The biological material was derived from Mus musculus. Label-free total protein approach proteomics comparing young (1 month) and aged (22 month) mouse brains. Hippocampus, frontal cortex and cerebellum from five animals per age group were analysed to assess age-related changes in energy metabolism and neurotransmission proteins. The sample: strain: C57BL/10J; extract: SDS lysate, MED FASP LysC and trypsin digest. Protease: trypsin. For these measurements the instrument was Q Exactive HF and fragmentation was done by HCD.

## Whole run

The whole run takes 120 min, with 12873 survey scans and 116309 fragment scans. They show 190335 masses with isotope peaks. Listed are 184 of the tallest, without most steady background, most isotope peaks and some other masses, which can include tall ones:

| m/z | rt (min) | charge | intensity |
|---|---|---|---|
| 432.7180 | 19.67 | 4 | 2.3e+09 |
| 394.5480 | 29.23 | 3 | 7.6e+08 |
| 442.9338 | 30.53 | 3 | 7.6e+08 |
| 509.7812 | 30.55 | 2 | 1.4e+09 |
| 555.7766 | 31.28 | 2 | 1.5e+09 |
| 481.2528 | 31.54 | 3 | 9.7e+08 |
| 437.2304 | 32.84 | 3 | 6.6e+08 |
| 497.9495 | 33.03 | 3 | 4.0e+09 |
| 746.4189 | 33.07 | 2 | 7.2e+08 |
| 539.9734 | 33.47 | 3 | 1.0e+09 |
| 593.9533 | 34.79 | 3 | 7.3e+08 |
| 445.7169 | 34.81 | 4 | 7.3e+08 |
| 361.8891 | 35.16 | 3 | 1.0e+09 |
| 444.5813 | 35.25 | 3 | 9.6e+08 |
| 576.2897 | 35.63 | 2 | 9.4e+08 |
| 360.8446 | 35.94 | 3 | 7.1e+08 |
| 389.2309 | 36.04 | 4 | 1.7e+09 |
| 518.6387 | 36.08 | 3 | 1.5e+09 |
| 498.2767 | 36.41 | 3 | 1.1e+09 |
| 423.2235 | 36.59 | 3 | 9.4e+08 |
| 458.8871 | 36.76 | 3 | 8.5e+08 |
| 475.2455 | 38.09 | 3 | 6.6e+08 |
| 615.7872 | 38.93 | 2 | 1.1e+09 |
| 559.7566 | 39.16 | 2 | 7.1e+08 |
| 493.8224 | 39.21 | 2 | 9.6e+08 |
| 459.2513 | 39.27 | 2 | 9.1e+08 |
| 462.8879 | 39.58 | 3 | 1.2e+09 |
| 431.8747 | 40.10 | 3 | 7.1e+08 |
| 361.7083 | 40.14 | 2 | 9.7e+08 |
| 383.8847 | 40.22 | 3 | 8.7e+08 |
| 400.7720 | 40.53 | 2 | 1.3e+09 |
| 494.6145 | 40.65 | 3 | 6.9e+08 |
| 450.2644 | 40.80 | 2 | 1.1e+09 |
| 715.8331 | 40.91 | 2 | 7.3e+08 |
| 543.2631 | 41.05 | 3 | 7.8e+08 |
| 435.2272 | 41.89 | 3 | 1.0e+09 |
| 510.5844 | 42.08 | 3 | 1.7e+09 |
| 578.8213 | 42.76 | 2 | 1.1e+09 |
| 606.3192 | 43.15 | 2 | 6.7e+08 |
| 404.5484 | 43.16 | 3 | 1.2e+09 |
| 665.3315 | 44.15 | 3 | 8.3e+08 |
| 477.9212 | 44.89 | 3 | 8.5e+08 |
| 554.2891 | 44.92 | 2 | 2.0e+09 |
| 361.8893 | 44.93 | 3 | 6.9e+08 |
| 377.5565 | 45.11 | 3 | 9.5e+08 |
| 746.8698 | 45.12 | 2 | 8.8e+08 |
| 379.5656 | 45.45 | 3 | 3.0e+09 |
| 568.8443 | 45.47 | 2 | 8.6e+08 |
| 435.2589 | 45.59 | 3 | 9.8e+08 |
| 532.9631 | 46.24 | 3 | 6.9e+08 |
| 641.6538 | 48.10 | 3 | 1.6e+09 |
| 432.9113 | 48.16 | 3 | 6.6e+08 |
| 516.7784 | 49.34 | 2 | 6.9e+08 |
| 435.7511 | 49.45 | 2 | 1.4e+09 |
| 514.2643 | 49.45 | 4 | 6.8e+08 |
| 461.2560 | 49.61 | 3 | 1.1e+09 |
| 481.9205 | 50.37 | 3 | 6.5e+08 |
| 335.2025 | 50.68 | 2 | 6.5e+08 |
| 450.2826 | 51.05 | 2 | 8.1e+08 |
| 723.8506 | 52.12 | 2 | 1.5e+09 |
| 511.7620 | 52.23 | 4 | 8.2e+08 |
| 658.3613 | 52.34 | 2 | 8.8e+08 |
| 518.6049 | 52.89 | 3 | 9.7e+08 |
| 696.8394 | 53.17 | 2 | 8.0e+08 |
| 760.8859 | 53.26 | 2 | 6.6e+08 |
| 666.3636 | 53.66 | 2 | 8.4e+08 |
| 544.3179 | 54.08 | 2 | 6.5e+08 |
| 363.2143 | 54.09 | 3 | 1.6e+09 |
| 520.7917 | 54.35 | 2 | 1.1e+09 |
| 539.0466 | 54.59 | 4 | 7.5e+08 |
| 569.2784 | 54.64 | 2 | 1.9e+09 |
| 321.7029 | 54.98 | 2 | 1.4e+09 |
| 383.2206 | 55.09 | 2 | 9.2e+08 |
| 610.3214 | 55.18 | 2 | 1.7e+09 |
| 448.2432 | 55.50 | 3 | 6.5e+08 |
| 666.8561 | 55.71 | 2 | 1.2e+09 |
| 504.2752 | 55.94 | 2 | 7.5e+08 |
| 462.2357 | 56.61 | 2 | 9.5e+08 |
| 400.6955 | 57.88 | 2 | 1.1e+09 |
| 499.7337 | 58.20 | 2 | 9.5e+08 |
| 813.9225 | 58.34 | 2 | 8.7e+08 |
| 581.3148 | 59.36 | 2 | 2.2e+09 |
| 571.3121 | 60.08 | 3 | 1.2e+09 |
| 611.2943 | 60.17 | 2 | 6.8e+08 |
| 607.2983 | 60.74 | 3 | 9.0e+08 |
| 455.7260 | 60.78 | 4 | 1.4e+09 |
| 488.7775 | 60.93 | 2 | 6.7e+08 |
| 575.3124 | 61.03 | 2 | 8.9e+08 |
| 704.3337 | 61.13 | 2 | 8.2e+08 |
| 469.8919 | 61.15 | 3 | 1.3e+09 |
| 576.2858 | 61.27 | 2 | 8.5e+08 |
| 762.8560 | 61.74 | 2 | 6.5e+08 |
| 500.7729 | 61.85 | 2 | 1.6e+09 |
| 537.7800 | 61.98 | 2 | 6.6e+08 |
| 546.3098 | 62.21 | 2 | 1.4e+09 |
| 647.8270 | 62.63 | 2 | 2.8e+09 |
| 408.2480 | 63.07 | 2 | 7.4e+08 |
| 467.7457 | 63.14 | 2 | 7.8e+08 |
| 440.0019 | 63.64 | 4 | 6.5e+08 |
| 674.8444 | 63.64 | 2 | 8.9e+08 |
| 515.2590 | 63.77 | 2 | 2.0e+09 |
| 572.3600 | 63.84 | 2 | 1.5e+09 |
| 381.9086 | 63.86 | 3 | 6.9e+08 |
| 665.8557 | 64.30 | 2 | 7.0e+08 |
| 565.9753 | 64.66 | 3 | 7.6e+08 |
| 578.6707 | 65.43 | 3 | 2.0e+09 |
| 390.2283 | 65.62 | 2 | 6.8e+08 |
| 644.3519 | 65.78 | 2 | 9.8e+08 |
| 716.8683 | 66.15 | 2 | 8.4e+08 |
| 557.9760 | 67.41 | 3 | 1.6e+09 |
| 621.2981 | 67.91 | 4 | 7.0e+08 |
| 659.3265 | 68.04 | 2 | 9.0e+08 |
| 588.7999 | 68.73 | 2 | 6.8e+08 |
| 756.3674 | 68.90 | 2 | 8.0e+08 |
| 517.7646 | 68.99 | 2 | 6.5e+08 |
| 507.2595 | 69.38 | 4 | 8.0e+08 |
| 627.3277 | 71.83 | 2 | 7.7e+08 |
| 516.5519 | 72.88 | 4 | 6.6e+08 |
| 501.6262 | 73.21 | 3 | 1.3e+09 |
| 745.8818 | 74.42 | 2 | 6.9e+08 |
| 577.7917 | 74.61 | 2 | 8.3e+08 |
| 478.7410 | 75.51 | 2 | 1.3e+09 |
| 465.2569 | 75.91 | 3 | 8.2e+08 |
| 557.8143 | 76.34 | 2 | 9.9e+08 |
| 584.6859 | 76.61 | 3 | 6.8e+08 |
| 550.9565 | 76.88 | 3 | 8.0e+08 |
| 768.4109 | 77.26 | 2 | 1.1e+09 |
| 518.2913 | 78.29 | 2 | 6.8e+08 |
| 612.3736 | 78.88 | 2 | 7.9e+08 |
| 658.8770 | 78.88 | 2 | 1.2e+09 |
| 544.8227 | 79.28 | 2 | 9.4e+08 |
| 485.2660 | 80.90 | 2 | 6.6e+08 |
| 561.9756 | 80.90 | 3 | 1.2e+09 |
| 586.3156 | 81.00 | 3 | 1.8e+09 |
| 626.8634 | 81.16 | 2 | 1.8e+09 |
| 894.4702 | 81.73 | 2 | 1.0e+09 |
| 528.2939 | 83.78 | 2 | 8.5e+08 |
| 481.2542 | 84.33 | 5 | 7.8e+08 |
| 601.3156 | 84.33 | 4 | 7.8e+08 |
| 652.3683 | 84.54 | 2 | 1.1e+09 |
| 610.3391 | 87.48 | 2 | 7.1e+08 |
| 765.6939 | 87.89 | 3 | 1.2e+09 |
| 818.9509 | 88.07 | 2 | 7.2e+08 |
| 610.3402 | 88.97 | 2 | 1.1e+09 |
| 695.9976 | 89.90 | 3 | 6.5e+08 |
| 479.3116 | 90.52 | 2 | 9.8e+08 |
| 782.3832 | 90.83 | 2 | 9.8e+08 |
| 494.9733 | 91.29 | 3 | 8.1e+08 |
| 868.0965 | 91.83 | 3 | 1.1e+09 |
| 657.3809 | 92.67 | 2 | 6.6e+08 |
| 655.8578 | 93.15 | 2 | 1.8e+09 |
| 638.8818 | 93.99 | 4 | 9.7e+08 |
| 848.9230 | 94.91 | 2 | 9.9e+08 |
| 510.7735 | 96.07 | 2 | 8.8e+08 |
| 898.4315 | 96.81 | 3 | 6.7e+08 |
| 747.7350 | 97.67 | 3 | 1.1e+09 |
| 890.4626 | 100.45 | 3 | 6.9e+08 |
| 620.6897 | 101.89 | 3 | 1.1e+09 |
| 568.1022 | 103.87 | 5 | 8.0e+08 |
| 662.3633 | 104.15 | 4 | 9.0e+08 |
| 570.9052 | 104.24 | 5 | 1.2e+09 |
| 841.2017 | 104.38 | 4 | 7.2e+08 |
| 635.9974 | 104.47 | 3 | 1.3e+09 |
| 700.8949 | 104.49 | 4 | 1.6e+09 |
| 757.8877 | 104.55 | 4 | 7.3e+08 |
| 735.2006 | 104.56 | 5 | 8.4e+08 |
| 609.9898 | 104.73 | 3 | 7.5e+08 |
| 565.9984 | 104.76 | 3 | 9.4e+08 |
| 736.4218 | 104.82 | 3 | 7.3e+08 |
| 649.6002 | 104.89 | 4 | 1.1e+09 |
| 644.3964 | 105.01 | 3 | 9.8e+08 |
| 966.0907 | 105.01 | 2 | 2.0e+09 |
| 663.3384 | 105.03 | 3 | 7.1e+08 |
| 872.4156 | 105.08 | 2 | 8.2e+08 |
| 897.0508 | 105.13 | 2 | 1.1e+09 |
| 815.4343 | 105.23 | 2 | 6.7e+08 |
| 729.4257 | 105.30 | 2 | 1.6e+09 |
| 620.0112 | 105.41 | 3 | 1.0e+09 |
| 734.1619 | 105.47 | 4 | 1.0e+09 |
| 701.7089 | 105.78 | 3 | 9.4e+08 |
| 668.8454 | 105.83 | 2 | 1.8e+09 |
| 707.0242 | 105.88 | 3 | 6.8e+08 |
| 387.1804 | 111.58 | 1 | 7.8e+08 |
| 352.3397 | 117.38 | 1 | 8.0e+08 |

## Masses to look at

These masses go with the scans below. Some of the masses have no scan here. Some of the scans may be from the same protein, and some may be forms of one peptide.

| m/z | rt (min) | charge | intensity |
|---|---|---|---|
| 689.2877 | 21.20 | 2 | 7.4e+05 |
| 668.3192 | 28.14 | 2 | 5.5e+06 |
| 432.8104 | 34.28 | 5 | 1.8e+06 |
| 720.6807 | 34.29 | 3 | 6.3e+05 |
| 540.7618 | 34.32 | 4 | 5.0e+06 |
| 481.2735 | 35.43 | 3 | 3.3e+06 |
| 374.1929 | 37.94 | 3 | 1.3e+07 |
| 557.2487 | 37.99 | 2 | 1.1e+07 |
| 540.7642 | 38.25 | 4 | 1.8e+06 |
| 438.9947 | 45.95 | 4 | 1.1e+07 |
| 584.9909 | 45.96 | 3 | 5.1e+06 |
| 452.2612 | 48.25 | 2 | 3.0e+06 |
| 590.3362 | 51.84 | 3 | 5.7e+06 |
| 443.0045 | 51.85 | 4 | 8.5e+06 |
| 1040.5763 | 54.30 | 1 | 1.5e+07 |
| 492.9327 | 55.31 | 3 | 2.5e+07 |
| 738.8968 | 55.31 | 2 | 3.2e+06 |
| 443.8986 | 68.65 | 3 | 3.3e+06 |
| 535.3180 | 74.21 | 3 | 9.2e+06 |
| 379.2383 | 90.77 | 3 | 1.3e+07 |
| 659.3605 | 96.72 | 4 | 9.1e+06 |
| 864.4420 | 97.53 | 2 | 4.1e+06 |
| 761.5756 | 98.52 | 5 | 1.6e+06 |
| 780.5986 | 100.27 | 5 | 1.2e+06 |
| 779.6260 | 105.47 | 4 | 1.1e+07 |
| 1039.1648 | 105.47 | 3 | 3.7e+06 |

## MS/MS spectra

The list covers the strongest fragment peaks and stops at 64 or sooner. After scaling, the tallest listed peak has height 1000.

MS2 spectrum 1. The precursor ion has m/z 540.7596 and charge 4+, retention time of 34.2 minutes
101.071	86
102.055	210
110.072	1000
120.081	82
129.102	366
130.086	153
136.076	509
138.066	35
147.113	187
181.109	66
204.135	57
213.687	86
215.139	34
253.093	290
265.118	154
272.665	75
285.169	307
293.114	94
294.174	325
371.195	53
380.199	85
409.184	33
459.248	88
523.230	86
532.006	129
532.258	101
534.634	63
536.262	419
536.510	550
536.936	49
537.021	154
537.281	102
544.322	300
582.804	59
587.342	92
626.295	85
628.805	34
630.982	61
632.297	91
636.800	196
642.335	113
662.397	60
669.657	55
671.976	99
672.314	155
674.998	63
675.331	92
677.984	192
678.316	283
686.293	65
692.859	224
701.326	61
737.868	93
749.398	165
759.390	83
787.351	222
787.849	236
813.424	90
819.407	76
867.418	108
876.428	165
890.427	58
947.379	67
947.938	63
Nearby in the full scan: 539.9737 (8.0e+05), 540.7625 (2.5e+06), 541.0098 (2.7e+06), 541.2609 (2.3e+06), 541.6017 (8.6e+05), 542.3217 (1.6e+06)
Rank 1: HDGVNYIRTSEEGDFRHK, probability 99%
Source protein: Junctional adhesion molecule C (Jam3, Q9D8B7)
Assignments:
mz,ion
102.055,immonium E
110.072,immonium H
120.081,immonium F
129.102,y1-H2O
130.086,y1-NH3
136.076,immonium Y
147.113,y1
253.093,b2
294.174,y4++
371.195,y6-H2O++
380.199,y6++
409.184,b4
523.230,b5
536.262,p-H2O++++
536.510,p-NH3++++
587.342,y4
626.295,b16+++
636.800,b11++
671.976,b17+++
672.314,b17+++ iso1
674.998,y17+++
675.331,y17+++ iso1
686.293,b6
701.326,b12++
737.868,y12++
759.390,y6
787.351,b14++
787.849,b14++ iso1
819.407,y13++
867.418,y14-H2O++
876.428,y14++

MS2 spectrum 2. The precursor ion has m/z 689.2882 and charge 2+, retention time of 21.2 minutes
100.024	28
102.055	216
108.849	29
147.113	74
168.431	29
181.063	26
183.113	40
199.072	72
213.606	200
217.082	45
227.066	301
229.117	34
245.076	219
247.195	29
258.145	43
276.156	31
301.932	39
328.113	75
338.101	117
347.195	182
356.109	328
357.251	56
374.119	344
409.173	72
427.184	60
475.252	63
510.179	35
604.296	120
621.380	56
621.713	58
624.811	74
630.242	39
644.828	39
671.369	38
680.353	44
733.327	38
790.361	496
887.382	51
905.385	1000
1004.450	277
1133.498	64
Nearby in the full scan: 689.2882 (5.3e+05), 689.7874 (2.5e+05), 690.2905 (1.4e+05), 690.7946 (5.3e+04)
Rank 1: EDEVDGEEQAEK, probability 99%
Source protein: Craniofacial development protein 1 (Cfdp1, O88271)
Assignments:
mz,ion
102.055,a1
147.113,y1
217.082,a2
227.066,b2-H2O
229.117,internal EV
245.076,b2
258.145,y2-H2O
276.156,y2
347.195,y3
356.109,b3-H2O
374.119,b3
475.252,y4
604.296,y5
733.327,y6
790.361,y7
887.382,y8-H2O
905.385,y8
1004.450,y9
1133.498,y10

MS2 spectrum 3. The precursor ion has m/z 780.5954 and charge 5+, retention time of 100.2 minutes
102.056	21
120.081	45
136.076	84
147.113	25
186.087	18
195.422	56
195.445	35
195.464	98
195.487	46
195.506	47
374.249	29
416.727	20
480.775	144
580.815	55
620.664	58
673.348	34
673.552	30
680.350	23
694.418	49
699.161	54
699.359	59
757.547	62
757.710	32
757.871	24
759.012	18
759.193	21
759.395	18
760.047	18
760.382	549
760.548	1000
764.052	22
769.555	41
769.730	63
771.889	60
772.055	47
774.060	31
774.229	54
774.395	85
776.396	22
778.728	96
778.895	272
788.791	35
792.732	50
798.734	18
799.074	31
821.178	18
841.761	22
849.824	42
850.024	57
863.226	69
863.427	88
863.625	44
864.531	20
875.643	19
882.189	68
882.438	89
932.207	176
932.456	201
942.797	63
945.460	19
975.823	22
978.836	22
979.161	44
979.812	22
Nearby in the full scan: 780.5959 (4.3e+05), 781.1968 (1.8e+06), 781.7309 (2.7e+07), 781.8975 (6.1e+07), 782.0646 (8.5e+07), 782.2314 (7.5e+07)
Rank 1: LGITHVLNAAEGRSFMHVNTSASFYEDSGITYLGIK, probability 50%; alternatively something unlisted, probability 50%
Source protein: Dual specificity protein phosphatase 3 (Dusp3, Q9D7X3), if the peptide is right
Assignments:
mz,ion
102.056,immonium E
120.081,immonium F
136.076,immonium Y
147.113,y1
694.418,y6
769.730,b22+++
798.734,b23+++
799.074,b23+++ iso1
864.531,y8

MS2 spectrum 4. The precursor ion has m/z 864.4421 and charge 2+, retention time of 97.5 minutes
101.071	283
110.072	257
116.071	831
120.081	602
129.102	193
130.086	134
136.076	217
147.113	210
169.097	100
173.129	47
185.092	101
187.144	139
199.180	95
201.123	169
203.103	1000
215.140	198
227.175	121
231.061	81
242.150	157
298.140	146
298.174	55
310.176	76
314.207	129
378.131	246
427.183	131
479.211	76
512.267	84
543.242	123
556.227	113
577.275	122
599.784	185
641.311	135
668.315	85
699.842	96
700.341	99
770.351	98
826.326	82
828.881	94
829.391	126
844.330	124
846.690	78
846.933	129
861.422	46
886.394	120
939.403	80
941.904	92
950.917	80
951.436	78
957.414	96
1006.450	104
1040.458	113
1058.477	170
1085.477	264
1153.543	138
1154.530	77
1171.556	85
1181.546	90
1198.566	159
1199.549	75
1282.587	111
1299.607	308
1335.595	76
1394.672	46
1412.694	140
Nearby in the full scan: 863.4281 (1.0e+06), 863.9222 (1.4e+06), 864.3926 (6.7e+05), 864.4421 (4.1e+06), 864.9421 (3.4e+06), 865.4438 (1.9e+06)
Rank 1: LTPAEEESNSLQLLSP, probability 99%
Source protein: Metaxin (Mtx3, D3YTP3)
Assignments:
mz,ion
101.071,immonium Q
116.071,y1
185.092,y2-H2O
187.144,a2
203.103,y2
215.140,b2
298.140,internal PAE
298.174,y3-H2O
314.207,internal LLS
427.183,internal PAEE
512.267,b5
556.227,internal PAEEE
641.311,b6
770.351,b7
1040.458,b10-H2O
1058.477,b10
1153.543,b11-H2O
1154.530,b11-NH3
1171.556,b11
1282.587,b12-NH3
1299.607,b12
1394.672,b13-H2O
1412.694,b13

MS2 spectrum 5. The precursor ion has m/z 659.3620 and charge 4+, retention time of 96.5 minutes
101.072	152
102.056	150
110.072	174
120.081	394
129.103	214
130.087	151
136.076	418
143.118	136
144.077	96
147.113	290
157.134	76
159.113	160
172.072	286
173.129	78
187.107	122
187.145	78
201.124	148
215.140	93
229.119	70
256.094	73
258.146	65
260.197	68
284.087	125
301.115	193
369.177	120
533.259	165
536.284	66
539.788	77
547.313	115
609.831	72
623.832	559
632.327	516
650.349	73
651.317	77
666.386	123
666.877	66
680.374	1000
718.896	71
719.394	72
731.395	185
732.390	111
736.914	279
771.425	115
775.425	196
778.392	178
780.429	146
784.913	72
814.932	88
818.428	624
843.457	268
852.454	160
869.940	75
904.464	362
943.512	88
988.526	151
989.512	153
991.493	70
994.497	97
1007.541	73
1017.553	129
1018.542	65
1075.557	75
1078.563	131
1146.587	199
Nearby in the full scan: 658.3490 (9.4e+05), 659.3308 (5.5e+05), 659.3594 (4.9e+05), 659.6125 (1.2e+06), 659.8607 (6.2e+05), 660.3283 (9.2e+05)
Rank 1: no reliable match

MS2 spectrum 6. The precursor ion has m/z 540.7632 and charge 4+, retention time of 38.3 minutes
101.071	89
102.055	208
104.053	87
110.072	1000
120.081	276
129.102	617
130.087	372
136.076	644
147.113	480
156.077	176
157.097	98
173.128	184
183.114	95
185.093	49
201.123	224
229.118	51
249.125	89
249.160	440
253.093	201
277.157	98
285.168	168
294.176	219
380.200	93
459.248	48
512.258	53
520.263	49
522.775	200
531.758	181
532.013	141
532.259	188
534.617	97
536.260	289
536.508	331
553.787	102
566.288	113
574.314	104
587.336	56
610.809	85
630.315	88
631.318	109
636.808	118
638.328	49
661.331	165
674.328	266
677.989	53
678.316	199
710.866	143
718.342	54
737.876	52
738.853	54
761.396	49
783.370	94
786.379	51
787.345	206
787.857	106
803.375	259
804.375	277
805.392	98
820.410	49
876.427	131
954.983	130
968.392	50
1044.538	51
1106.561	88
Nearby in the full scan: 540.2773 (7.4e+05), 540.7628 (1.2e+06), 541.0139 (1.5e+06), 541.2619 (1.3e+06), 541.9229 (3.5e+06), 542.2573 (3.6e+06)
The same precursor as scan 1, but 4 min later. Shared peaks include scan 1's b11++, b14++, y1, y4, y4++, y6++, y12++ and y14++.
Rank 1: HDGVNYIRTSEEGDFRHK, probability 90%
Source protein: Junctional adhesion molecule C (Jam3, Q9D8B7)
Assignments:
mz,ion
102.055,immonium E
110.072,immonium H
120.081,immonium F
129.102,y1-H2O
130.087,y1-NH3
136.076,immonium Y
147.113,y1
157.097,internal GV
249.160,internal YI-CO
253.093,b2
277.157,internal YI
294.176,y4++
380.200,y6++
536.260,p-H2O++++
536.508,p-NH3++++
587.336,y4
636.808,b11++
737.876,y12++
787.345,b14++
876.427,y14++

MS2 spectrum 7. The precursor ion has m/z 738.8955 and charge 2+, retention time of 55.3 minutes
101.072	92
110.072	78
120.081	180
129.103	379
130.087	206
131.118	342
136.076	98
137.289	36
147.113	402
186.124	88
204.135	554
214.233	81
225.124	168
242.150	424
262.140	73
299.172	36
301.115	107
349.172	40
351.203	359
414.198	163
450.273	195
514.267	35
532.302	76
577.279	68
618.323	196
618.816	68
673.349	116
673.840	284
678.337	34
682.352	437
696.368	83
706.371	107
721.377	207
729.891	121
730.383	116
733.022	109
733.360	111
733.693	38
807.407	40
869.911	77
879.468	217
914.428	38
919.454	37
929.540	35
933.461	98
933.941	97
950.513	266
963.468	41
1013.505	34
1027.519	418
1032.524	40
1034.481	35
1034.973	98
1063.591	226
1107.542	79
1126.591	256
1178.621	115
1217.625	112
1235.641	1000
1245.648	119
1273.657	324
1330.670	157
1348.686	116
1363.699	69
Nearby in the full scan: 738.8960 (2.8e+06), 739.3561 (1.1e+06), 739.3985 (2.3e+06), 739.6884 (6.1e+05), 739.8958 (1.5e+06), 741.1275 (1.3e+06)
Rank 1: IQGDLAGRTDVFGK, probability 99%
Source protein: Junctional adhesion molecule C (Jam3, Q9D8B7)
Assignments:
mz,ion
101.072,immonium Q
120.081,immonium F
129.103,y1-H2O
130.087,y1-NH3
147.113,y1
186.124,y2-H2O
204.135,y2
225.124,b2-NH3
242.150,b2
299.172,b3
301.115,internal QGD
351.203,y3
414.198,b4
450.273,y4
514.267,b10++
532.302,y10++
618.323,y12++
673.349,y13-H2O++
673.840,y13-NH3++
682.352,y13++
729.891,p-H2O++
730.383,p-NH3++
879.468,y8
950.513,y9
1027.519,b10
1063.591,y10
1126.591,b11
1178.621,y11
1217.625,y12-H2O
1235.641,y12
1273.657,b12
1330.670,b13
1363.699,y13

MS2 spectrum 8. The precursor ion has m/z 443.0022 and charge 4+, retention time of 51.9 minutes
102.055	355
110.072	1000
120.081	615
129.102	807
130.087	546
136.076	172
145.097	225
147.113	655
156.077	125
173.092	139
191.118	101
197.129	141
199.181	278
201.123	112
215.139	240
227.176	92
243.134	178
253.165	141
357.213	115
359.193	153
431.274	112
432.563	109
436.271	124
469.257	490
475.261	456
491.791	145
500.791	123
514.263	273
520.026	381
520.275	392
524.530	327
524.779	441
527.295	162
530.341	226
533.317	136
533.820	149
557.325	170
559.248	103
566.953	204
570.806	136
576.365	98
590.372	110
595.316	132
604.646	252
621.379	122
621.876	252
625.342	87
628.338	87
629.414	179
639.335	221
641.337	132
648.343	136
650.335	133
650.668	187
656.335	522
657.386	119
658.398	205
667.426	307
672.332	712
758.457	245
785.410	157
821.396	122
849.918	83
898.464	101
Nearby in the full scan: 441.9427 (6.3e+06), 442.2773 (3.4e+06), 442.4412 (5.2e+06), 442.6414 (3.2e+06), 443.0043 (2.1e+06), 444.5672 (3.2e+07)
Rank 1: IRQEEIEIEVVQRK, probability 99%
Source protein: Flotillin-2 (Flot2, Q60634)
Assignments:
mz,ion
102.055,immonium E
129.102,y1-H2O
130.087,y1-NH3
147.113,y1
191.118,b3-NH3++
253.165,b2-NH3
431.274,y3
436.271,y7++
491.791,y8-H2O++
500.791,y8++
527.295,b4
530.341,y4
557.325,y9++
570.806,b9++
628.338,a5
629.414,y5
656.335,b5
758.457,y6
898.464,b7

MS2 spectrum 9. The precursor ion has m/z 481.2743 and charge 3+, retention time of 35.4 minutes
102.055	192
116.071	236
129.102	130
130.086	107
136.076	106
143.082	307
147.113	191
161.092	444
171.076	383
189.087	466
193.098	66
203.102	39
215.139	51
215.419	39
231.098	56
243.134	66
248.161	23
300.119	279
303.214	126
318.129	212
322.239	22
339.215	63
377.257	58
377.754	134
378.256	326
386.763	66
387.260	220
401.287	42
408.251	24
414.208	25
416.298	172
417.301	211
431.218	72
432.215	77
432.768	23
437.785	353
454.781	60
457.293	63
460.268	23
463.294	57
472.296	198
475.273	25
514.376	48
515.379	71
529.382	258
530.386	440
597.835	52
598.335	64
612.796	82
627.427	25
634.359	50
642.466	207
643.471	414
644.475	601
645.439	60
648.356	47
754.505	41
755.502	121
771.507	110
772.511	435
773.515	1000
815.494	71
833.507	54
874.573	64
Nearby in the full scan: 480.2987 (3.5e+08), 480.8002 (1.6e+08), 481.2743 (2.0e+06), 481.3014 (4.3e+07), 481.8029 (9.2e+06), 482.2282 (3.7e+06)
Rank 1: unassigned

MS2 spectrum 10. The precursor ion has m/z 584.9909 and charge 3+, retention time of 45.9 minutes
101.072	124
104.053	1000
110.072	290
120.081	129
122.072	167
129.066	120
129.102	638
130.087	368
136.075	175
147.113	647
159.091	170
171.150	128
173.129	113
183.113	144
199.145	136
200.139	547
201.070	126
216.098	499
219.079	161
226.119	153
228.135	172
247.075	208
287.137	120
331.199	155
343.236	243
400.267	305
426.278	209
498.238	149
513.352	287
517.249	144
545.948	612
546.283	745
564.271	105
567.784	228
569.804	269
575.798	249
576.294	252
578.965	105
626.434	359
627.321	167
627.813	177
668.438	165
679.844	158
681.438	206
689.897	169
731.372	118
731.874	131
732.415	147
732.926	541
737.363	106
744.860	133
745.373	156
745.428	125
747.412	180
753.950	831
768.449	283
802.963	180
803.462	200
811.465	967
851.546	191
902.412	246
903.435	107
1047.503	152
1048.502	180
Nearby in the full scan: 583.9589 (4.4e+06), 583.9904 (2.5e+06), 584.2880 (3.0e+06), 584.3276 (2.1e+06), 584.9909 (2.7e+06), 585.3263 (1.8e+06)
Rank 1: MDGNLRQSPQLLPRK, probability 99%
Source protein: Metaxin (Mtx3, D3YTP3)
Assignments:
mz,ion
101.072,immonium Q
104.053,immonium M
129.102,y1-H2O
130.087,y1-NH3
147.113,y1
219.079,a2
247.075,b2
400.267,y3
426.278,y7++
513.352,y4
564.271,b10++
626.434,y5
745.428,y13-NH3++
753.950,y13++
811.465,y14++
851.546,y7
902.412,b8

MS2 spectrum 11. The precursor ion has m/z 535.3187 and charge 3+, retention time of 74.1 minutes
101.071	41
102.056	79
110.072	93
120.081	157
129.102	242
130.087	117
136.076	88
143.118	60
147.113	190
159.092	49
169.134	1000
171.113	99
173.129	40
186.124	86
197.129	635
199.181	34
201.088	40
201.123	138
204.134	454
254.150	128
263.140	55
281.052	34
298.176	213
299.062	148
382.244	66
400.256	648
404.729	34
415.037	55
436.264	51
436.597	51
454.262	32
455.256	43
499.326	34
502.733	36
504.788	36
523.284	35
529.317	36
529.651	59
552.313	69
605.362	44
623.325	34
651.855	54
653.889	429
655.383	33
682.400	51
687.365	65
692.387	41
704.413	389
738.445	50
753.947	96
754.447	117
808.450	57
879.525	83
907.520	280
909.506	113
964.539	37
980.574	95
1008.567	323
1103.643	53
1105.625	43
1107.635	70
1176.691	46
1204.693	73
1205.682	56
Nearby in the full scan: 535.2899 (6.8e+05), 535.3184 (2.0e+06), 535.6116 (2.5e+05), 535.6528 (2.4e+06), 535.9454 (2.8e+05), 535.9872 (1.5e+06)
Rank 1: PVTPVCRIPAAVPVGK, probability 99%
Source protein: Junctional adhesion molecule C (Jam3, Q9D8B7)
Assignments:
mz,ion
129.102,y1-H2O
130.087,y1-NH3
143.118,internal AV-CO
147.113,y1
169.134,a2
171.113,internal AV
173.129,internal VT-CO
186.124,y2-H2O
197.129,b2
201.123,internal VT
204.134,y2
254.150,internal PVG
298.176,b3
382.244,y4-H2O
400.256,y4
436.264,y13+++
436.597,y13+++ iso1
499.326,y5
529.317,p-H2O+++
529.651,p-H2O+++ iso1
605.362,y12++
653.889,y13++
692.387,b14-NH3++
704.413,y14++
738.445,y8
753.947,y15++
754.447,y15++ iso1
1105.625,b11
1176.691,a12
1204.693,b12

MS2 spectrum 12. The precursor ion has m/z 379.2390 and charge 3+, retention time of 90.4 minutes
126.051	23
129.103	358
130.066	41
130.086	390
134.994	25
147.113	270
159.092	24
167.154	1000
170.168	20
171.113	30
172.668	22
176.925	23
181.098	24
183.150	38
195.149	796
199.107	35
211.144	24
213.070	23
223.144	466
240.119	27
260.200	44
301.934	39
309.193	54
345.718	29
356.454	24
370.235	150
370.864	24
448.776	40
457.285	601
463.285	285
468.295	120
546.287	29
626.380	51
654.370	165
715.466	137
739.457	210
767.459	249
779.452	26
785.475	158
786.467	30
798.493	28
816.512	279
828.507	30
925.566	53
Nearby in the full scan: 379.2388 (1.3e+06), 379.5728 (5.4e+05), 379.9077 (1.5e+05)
Rank 1: LPKALCLHLK, probability 65%; alternatively something unlisted, probability 35%
Source protein: Ubiquitin carboxyl-terminal hydrolase 3 (Usp3, Q91W36), if the peptide is right
Assignments:
mz,ion
129.103,y1-H2O
130.086,y1-NH3
147.113,y1
183.150,a2
211.144,b2
260.200,y2
309.193,y8+++
370.235,b7++
463.285,y8++
626.380,b6
739.457,b7
925.566,y8

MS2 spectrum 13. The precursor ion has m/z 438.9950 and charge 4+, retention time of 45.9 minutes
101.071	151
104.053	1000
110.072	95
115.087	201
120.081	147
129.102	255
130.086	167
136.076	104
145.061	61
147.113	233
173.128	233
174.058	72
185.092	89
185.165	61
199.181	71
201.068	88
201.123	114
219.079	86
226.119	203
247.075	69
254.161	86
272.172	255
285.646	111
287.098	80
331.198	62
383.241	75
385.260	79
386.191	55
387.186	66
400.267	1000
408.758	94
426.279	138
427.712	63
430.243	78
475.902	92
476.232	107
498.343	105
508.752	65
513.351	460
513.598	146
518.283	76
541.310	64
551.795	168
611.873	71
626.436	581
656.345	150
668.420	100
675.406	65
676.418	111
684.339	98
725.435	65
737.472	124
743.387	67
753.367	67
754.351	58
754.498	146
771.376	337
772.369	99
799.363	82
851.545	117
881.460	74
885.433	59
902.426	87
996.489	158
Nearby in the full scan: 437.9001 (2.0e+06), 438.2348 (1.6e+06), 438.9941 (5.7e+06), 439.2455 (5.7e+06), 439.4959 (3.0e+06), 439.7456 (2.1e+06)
Same neutral mass as scan 10, at another charge and at about the same time. Shared peaks include scan 10's b2, y1, y3, y4, y5, y7 and y7++.
Rank 1: MDGNLRQSPQLLPRK, probability 99%
Source protein: Metaxin (Mtx3, D3YTP3)
Assignments:
mz,ion
101.071,immonium Q
104.053,immonium M
129.102,y1-H2O
130.086,y1-NH3
147.113,y1
185.092,internal SP
219.079,a2
226.119,internal PQ
247.075,b2
254.161,internal PR
287.098,internal DGN
383.241,y3-NH3
400.267,y3
426.279,y7++
513.351,y4
541.310,y14+++
611.873,y10++
626.436,y5
668.420,y11++
725.435,y12++
737.472,y6-NH3
754.498,y6
851.545,y7

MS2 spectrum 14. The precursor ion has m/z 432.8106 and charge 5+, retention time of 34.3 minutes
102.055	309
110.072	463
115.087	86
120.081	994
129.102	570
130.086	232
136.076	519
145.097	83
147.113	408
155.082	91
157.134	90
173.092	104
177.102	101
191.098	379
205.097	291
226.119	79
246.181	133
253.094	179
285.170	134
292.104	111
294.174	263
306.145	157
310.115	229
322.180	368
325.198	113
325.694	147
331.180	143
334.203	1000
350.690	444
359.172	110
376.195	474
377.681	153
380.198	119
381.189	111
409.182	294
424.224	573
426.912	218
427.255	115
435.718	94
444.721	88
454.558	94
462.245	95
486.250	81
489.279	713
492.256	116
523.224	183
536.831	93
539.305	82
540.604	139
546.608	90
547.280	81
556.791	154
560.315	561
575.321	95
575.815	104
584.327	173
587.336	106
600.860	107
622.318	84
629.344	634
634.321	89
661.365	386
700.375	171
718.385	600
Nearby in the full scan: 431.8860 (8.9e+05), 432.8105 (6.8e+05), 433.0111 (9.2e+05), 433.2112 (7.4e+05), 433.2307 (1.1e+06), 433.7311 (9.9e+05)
The same neutral mass as scan 6, in a different charge state, but 4 min earlier. Shared peaks include scan 6's b2, y1, y4, y4++ and y6++.
Rank 1: HDGVNYIRTSEEGDFRHK, probability 99%
Source protein: Junctional adhesion molecule C (Jam3, Q9D8B7)
Assignments:
mz,ion
102.055,immonium E
110.072,immonium H
120.081,immonium F
129.102,y1-H2O
130.086,y1-NH3
136.076,immonium Y
147.113,y1
205.097,b4++
253.094,b2
292.104,b3-H2O
294.174,y4++
310.115,b3
380.198,y6++
381.189,a4
409.182,b4
435.718,y7-H2O++
444.721,y7++
454.558,y11+++
492.256,y12+++
523.224,b5
546.608,y13+++
587.336,y4

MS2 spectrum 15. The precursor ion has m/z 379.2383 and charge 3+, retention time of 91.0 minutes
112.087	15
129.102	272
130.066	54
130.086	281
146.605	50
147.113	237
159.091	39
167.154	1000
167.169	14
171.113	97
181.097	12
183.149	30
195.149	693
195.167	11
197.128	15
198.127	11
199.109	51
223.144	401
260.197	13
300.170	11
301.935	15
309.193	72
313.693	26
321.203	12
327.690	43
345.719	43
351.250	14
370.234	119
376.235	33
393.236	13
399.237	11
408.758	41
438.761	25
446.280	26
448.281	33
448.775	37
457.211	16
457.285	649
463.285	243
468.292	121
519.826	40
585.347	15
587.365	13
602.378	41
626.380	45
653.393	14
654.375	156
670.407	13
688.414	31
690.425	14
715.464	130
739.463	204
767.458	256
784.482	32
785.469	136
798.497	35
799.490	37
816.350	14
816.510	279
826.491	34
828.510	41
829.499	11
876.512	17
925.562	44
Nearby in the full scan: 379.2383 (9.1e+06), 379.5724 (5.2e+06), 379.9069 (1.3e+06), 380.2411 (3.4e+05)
Rank 1: LPKALCLHLK, probability 60%; alternatively something unlisted, probability 40%
Source protein: Ubiquitin carboxyl-terminal hydrolase 3 (Usp3, Q91W36), if the peptide is right
Assignments:
mz,ion
129.102,y1-H2O
130.086,y1-NH3
147.113,y1
183.149,a2
197.128,b4-NH3++
260.197,y2
309.193,y8+++
313.693,b6++
370.234,b7++
399.237,y7++
438.761,b8++
463.285,y8++
626.380,b6
739.463,b7
876.512,b8
925.562,y8

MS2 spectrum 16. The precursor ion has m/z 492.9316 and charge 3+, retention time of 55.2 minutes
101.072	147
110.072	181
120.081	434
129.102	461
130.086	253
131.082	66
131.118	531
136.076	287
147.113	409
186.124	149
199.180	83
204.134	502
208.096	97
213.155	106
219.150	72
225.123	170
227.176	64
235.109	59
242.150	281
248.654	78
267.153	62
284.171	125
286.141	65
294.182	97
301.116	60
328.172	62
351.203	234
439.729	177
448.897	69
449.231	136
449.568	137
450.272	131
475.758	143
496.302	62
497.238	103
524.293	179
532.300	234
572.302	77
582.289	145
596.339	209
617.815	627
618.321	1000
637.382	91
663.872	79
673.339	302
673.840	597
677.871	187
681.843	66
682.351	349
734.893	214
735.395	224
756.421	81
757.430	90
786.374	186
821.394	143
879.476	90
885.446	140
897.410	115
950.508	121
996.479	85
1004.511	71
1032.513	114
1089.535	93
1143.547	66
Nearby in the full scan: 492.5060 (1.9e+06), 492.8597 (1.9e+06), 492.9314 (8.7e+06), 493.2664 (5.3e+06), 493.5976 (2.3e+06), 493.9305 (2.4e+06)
The same neutral mass as scan 7, at another charge and at about the same time. Shared peaks include scan 7's y2, y3, y4, y8, y9, y10++, y12++ and y13++.
Rank 1: IQGDLAGRTDVFGK, probability 99%
Source protein: Junctional adhesion molecule C (Jam3, Q9D8B7)
Assignments:
mz,ion
101.072,immonium Q
120.081,immonium F
129.102,y1-H2O
130.086,y1-NH3
147.113,y1
186.124,y2-H2O
204.134,y2
225.123,b2-NH3
242.150,b2
286.141,internal GDL
301.116,internal QGD
351.203,y3
450.272,y4
475.758,y9++
532.300,y10++
618.321,y12++
673.840,y13-NH3++
682.351,y13++
879.476,y8
950.508,y9

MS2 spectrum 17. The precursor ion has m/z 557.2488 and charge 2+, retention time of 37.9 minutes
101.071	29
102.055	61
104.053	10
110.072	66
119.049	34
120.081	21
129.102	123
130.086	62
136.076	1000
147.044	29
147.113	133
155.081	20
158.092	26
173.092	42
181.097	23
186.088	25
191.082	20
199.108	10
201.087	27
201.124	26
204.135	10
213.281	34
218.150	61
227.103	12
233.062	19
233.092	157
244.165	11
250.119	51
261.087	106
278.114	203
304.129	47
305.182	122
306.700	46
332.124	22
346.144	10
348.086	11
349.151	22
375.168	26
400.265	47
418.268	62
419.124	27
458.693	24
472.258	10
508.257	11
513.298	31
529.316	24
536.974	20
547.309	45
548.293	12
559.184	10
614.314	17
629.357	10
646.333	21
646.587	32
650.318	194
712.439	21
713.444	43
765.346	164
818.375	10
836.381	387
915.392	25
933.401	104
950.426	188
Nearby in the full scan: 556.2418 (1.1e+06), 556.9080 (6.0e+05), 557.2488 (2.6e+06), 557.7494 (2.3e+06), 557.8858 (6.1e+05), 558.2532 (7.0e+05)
Rank 1: YNADCELSAK, probability 99%
Source protein: Metaxin (Mtx3, D3YTP3)
Assignments:
mz,ion
102.055,immonium E
129.102,y1-H2O
130.086,y1-NH3
136.076,immonium Y
147.113,y1
158.092,internal NA-CO
186.088,internal NA
201.124,y2-NH3
218.150,y2
233.062,internal CE
250.119,a2
261.087,b2-NH3
278.114,b2
305.182,y3
332.124,b3-NH3
346.144,internal CEL
348.086,internal DCE
349.151,b3
418.268,y4
419.124,internal ADCE
547.309,y5
650.318,y6
765.346,y7
818.375,y8-H2O
836.381,y8
933.401,y9-NH3
950.426,y9

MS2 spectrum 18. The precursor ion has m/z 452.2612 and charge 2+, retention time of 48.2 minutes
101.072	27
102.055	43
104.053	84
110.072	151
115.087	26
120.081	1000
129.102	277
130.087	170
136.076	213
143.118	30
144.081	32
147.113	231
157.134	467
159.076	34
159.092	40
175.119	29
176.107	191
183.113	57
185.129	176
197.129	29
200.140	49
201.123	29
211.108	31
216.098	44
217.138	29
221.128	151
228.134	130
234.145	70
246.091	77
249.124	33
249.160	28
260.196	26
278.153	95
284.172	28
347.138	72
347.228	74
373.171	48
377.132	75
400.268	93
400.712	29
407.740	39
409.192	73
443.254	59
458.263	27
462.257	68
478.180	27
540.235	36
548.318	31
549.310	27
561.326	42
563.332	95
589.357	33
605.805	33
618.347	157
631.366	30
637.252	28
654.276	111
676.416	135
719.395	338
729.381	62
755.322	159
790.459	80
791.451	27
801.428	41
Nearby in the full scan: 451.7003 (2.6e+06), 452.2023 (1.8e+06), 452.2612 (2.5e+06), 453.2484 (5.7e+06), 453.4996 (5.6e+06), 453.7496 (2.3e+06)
Rank 1: ALTGVDLSK, probability 99%
Source protein: Flotillin-2 (Flot2, Q60634)
Assignments:
mz,ion
129.102,y1-H2O
130.087,y1-NH3
147.113,y1
157.134,a2
185.129,b2
234.145,y2
347.228,y3
373.171,internal TGVD
407.740,y8-H2O++
443.254,p-H2O++
462.257,y4
561.326,y5
618.347,y6
719.395,y7

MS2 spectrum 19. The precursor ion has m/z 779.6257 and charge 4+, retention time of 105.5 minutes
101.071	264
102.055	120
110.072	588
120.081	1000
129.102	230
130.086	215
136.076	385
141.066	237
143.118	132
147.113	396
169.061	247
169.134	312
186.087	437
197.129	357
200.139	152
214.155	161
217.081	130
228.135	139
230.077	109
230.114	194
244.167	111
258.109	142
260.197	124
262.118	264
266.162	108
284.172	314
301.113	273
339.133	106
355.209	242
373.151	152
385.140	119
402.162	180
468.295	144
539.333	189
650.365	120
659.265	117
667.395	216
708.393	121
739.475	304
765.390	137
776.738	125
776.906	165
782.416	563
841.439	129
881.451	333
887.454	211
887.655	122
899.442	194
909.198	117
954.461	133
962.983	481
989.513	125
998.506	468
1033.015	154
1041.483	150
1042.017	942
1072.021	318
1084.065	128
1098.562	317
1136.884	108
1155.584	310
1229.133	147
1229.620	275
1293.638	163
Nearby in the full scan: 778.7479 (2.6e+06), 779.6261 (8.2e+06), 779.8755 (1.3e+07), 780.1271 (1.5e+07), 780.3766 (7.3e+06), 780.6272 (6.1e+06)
Rank 1: ANDTQEFNLSAYFERATDFIDQALAHK, probability 99%
Source protein: Dual specificity protein phosphatase 3 (Dusp3, Q9D7X3)
Assignments:
mz,ion
101.071,immonium Q
102.055,immonium E
110.072,immonium H
120.081,immonium F
129.102,y1-H2O
130.086,y1-NH3
136.076,immonium Y
147.113,y1
169.061,b2-NH3
186.087,b2
200.139,internal NL-CO
217.081,internal DT
228.135,internal NL
230.077,internal ND
230.114,internal TQ
258.109,internal QE
262.118,internal FN
266.162,y2-H2O
284.172,y2
301.113,b3
355.209,y3
385.140,b4-NH3
402.162,b4
468.295,y4
539.333,y5
650.365,y6-NH3
659.265,b6
667.395,y6
765.390,y7-NH3
782.416,y7
881.451,y15++
954.461,y16-NH3++
962.983,y16++
998.506,y17++
1033.015,y18-H2O++
1042.017,y18++
1098.562,y19++
1155.584,y20++
1293.638,y22++

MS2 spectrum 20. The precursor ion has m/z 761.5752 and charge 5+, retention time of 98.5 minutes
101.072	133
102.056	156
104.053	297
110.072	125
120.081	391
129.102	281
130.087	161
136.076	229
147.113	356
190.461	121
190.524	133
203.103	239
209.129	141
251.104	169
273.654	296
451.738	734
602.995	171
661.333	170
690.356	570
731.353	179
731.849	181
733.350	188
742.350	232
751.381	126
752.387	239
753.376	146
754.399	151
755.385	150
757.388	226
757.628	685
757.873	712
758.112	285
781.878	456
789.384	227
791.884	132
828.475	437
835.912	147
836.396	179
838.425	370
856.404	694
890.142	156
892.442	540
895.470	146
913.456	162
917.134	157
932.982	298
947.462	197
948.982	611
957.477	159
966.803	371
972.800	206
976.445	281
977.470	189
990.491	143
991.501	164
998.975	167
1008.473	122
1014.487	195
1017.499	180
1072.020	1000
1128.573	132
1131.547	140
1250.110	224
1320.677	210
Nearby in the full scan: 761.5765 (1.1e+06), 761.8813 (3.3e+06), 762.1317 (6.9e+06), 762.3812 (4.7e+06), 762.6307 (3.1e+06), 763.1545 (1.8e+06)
Rank 1: SSNRNPVVHEFESVELSCIITDSQTSDPRIEWK selected as M+1, probability 90%
Source protein: Junctional adhesion molecule C (Jam3, Q9D8B7)
Assignments:
mz,ion
101.072,immonium Q
102.056,immonium E
110.072,immonium H
120.081,immonium F
129.102,y1-H2O
130.087,y1-NH3
147.113,y1
731.353,y12++
731.849,y12++ iso1
733.350,b13-H2O++
742.350,b13++
755.385,b7
781.878,y13++
791.884,b14++
828.475,y6
838.425,y14++
856.404,b15++
947.462,b17-H2O++
991.501,b9
998.975,b18-H2O++

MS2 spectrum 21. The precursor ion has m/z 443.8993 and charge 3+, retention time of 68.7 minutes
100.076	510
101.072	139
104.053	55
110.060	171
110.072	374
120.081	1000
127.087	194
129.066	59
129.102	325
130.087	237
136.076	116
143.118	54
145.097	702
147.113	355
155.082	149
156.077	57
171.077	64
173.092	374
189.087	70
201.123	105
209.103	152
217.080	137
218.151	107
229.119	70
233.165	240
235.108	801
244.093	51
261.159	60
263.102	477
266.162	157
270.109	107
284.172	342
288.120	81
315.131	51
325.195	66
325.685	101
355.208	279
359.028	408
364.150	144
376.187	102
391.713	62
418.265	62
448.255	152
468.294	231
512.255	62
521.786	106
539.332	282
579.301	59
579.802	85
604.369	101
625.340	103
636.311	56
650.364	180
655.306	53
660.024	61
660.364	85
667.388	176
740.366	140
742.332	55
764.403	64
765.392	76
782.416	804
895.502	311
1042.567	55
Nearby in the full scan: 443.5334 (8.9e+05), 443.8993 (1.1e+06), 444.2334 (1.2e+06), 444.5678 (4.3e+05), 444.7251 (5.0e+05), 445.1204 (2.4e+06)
Compared with scan 19, the neutral mass is about 1785.80 Da lighter. Shared peaks include that scan's y1, y2, y3, y4, y5, y6 and y7.
Rank 1: ATDFIDQALAHK, probability 99%
Source protein: Dual specificity protein phosphatase 3 (Dusp3, Q9D7X3)
Assignments:
mz,ion
101.072,immonium Q
110.072,immonium H
120.081,immonium F
129.102,y1-H2O
130.087,y1-NH3
145.097,a2
147.113,y1
155.082,b2-H2O
173.092,b2
189.087,internal TD-CO
201.123,internal ID-CO
209.103,internal AH
217.080,internal TD
229.119,internal ID
233.165,internal FI-CO
235.108,internal DF-CO
244.093,internal DQ
261.159,internal FI
263.102,internal DF
266.162,y2-H2O
270.109,b3-H2O
284.172,y2
288.120,b3
315.131,internal DQA
325.685,y6-NH3++
355.208,y3
364.150,internal TDF
376.187,internal DFI
391.713,y7++
448.255,y8++
468.294,y4
521.786,y9++
539.332,y5
579.301,y10++
650.364,y6-NH3
667.388,y6
764.403,y7-H2O
765.392,y7-NH3
782.416,y7
895.502,y8
1042.567,y9

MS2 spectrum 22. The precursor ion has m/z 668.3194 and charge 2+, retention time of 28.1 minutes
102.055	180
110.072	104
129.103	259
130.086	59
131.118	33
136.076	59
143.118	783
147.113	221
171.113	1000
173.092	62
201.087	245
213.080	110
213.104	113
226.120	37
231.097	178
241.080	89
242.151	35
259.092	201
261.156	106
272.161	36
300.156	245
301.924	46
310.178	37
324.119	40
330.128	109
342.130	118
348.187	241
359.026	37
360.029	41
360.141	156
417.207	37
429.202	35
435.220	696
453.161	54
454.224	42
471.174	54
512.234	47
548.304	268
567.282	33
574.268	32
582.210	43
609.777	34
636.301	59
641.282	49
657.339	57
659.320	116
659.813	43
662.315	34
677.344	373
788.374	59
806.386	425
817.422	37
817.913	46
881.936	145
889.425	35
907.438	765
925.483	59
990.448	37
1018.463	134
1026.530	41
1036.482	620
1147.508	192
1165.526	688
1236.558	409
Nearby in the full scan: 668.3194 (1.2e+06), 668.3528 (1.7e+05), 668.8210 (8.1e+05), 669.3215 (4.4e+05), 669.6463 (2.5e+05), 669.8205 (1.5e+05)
Rank 1: VAEETEEISSNK, probability 99%
Source protein: Craniofacial development protein 1 (Cfdp1, O88271)
Assignments:
mz,ion
102.055,immonium E
129.103,y1-H2O
130.086,y1-NH3
143.118,a2
147.113,y1
171.113,b2
173.092,internal AE-CO
201.087,internal AE
231.097,internal ET
241.080,internal EE-H2O
259.092,internal EE
261.156,y2
272.161,a3
300.156,b3
330.128,internal AEE
342.130,internal EET-H2O
348.187,y3
360.141,internal EET
417.207,y4-H2O
429.202,b4
435.220,y4
454.224,y8++
512.234,b5-H2O
548.304,y5
609.777,y11-H2O++
641.282,b6-H2O
677.344,y6
788.374,y7-H2O
806.386,y7
889.425,y8-H2O
907.438,y8
1018.463,y9-H2O
1036.482,y9
1147.508,y10-H2O
1165.526,y10
1236.558,y11

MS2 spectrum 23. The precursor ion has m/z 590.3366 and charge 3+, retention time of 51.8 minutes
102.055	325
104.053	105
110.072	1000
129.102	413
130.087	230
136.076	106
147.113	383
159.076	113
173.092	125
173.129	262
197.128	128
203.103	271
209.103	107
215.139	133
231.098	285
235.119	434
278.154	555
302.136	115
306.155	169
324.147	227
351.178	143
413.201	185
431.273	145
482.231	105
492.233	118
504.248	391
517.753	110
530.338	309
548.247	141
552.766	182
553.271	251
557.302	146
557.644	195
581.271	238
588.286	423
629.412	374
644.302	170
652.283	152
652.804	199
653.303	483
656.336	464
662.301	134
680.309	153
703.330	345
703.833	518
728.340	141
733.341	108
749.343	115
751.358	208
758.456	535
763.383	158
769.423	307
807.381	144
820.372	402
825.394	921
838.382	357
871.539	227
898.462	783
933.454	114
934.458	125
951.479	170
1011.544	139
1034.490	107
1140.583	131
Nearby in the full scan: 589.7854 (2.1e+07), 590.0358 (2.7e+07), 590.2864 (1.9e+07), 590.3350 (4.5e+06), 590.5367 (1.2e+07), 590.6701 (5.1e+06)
Same neutral mass as scan 8, in a different charge state and at about the same time. The peaks in common include scan 8's b5, b7, y1, y3, y4, y5 and y6.
Rank 1: IRQEEIEIEVVQRK, probability 99%
Source protein: Flotillin-2 (Flot2, Q60634)
Assignments:
mz,ion
102.055,immonium E
129.102,y1-H2O
130.087,y1-NH3
147.113,y1
431.273,y3
530.338,y4
629.412,y5
656.336,b5
758.456,y6
769.423,b6
871.539,y7
898.462,b7
1011.544,b8
1140.583,b9
Likely co-fragmented peptide: APHWTSASLTEAAAHPHSPEMK (4+, m/z 589.79): y2 278.154, b3 306.155, b4 492.233, y4 504.248, y6 728.340, b7 751.358, y7 825.394, b8 838.382

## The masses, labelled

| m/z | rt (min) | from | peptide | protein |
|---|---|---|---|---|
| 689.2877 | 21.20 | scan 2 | EDEVDGEEQAEK | Cfdp1 |
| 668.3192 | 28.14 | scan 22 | VAEETEEISSNK | Cfdp1 |
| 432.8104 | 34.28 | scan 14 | HDGVNYIRTSEEGDFRHK | Jam3 |
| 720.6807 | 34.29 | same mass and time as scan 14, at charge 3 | HDGVNYIRTSEEGDFRHK | Jam3 |
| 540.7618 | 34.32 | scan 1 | HDGVNYIRTSEEGDFRHK | Jam3 |
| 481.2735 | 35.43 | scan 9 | unlabelled | - |
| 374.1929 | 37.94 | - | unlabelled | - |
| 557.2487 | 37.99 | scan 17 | YNADCELSAK | Mtx3 |
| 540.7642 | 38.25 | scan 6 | HDGVNYIRTSEEGDFRHK | Jam3 |
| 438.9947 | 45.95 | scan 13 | MDGNLRQSPQLLPRK | Mtx3 |
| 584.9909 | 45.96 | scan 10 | MDGNLRQSPQLLPRK | Mtx3 |
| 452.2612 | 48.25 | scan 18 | ALTGVDLSK | Flot2 |
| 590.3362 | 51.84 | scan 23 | IRQEEIEIEVVQRK | Flot2 |
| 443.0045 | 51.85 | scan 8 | IRQEEIEIEVVQRK | Flot2 |
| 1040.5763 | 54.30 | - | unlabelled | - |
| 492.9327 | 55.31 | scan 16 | IQGDLAGRTDVFGK | Jam3 |
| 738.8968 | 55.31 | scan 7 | IQGDLAGRTDVFGK | Jam3 |
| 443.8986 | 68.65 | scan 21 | ATDFIDQALAHK | Dusp3 |
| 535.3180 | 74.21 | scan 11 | PVTPVCRIPAAVPVGK | Jam3 |
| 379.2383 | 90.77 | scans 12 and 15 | LPKALCLHLK (uncertain) | Usp3, if the peptide is right |
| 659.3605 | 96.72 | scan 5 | unlabelled | - |
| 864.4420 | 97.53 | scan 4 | LTPAEEESNSLQLLSP | Mtx3 |
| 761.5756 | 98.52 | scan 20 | SSNRNPVVHEFESVELSCIITDSQTSDPRIEWK selected as M+1 | Jam3 |
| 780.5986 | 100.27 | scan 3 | LGITHVLNAAEGRSFMHVNTSASFYEDSGITYLGIK (only a guess) | Dusp3, if the peptide is right |
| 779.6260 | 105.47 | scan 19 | ANDTQEFNLSAYFERATDFIDQALAHK | Dusp3 |
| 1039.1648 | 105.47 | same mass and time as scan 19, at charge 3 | ANDTQEFNLSAYFERATDFIDQALAHK | Dusp3 |

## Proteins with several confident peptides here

- Scans 1, 6, 7, 11, 14, 16 and 20: 4 peptides of Junctional adhesion molecule C (Jam3, Q9D8B7). These scans cover residues 36-68, 84-97, 139-154 and 288-305 of its 310 residues.
- Scans 2 and 22: 2 peptides of Craniofacial development protein 1 (Cfdp1, O88271). These scans cover residues 36-47 and 131-142 of its 295 residues.
- Scans 4, 10, 13 and 17: 3 peptides of Metaxin (Mtx3, D3YTP3). These scans cover residues 78-87, 277-291 and 297-312 of its 312 residues.
- Scans 8, 18 and 23: 2 peptides of Flotillin-2 (Flot2, Q60634). These scans cover residues 252-265 and 408-416 of its 428 residues.
- Scans 19 and 21: 2 peptides of Dual specificity protein phosphatase 3 (Dusp3, Q9D7X3). These scans cover residues 90-116 of its 185 residues. Scan 3 may belong here too.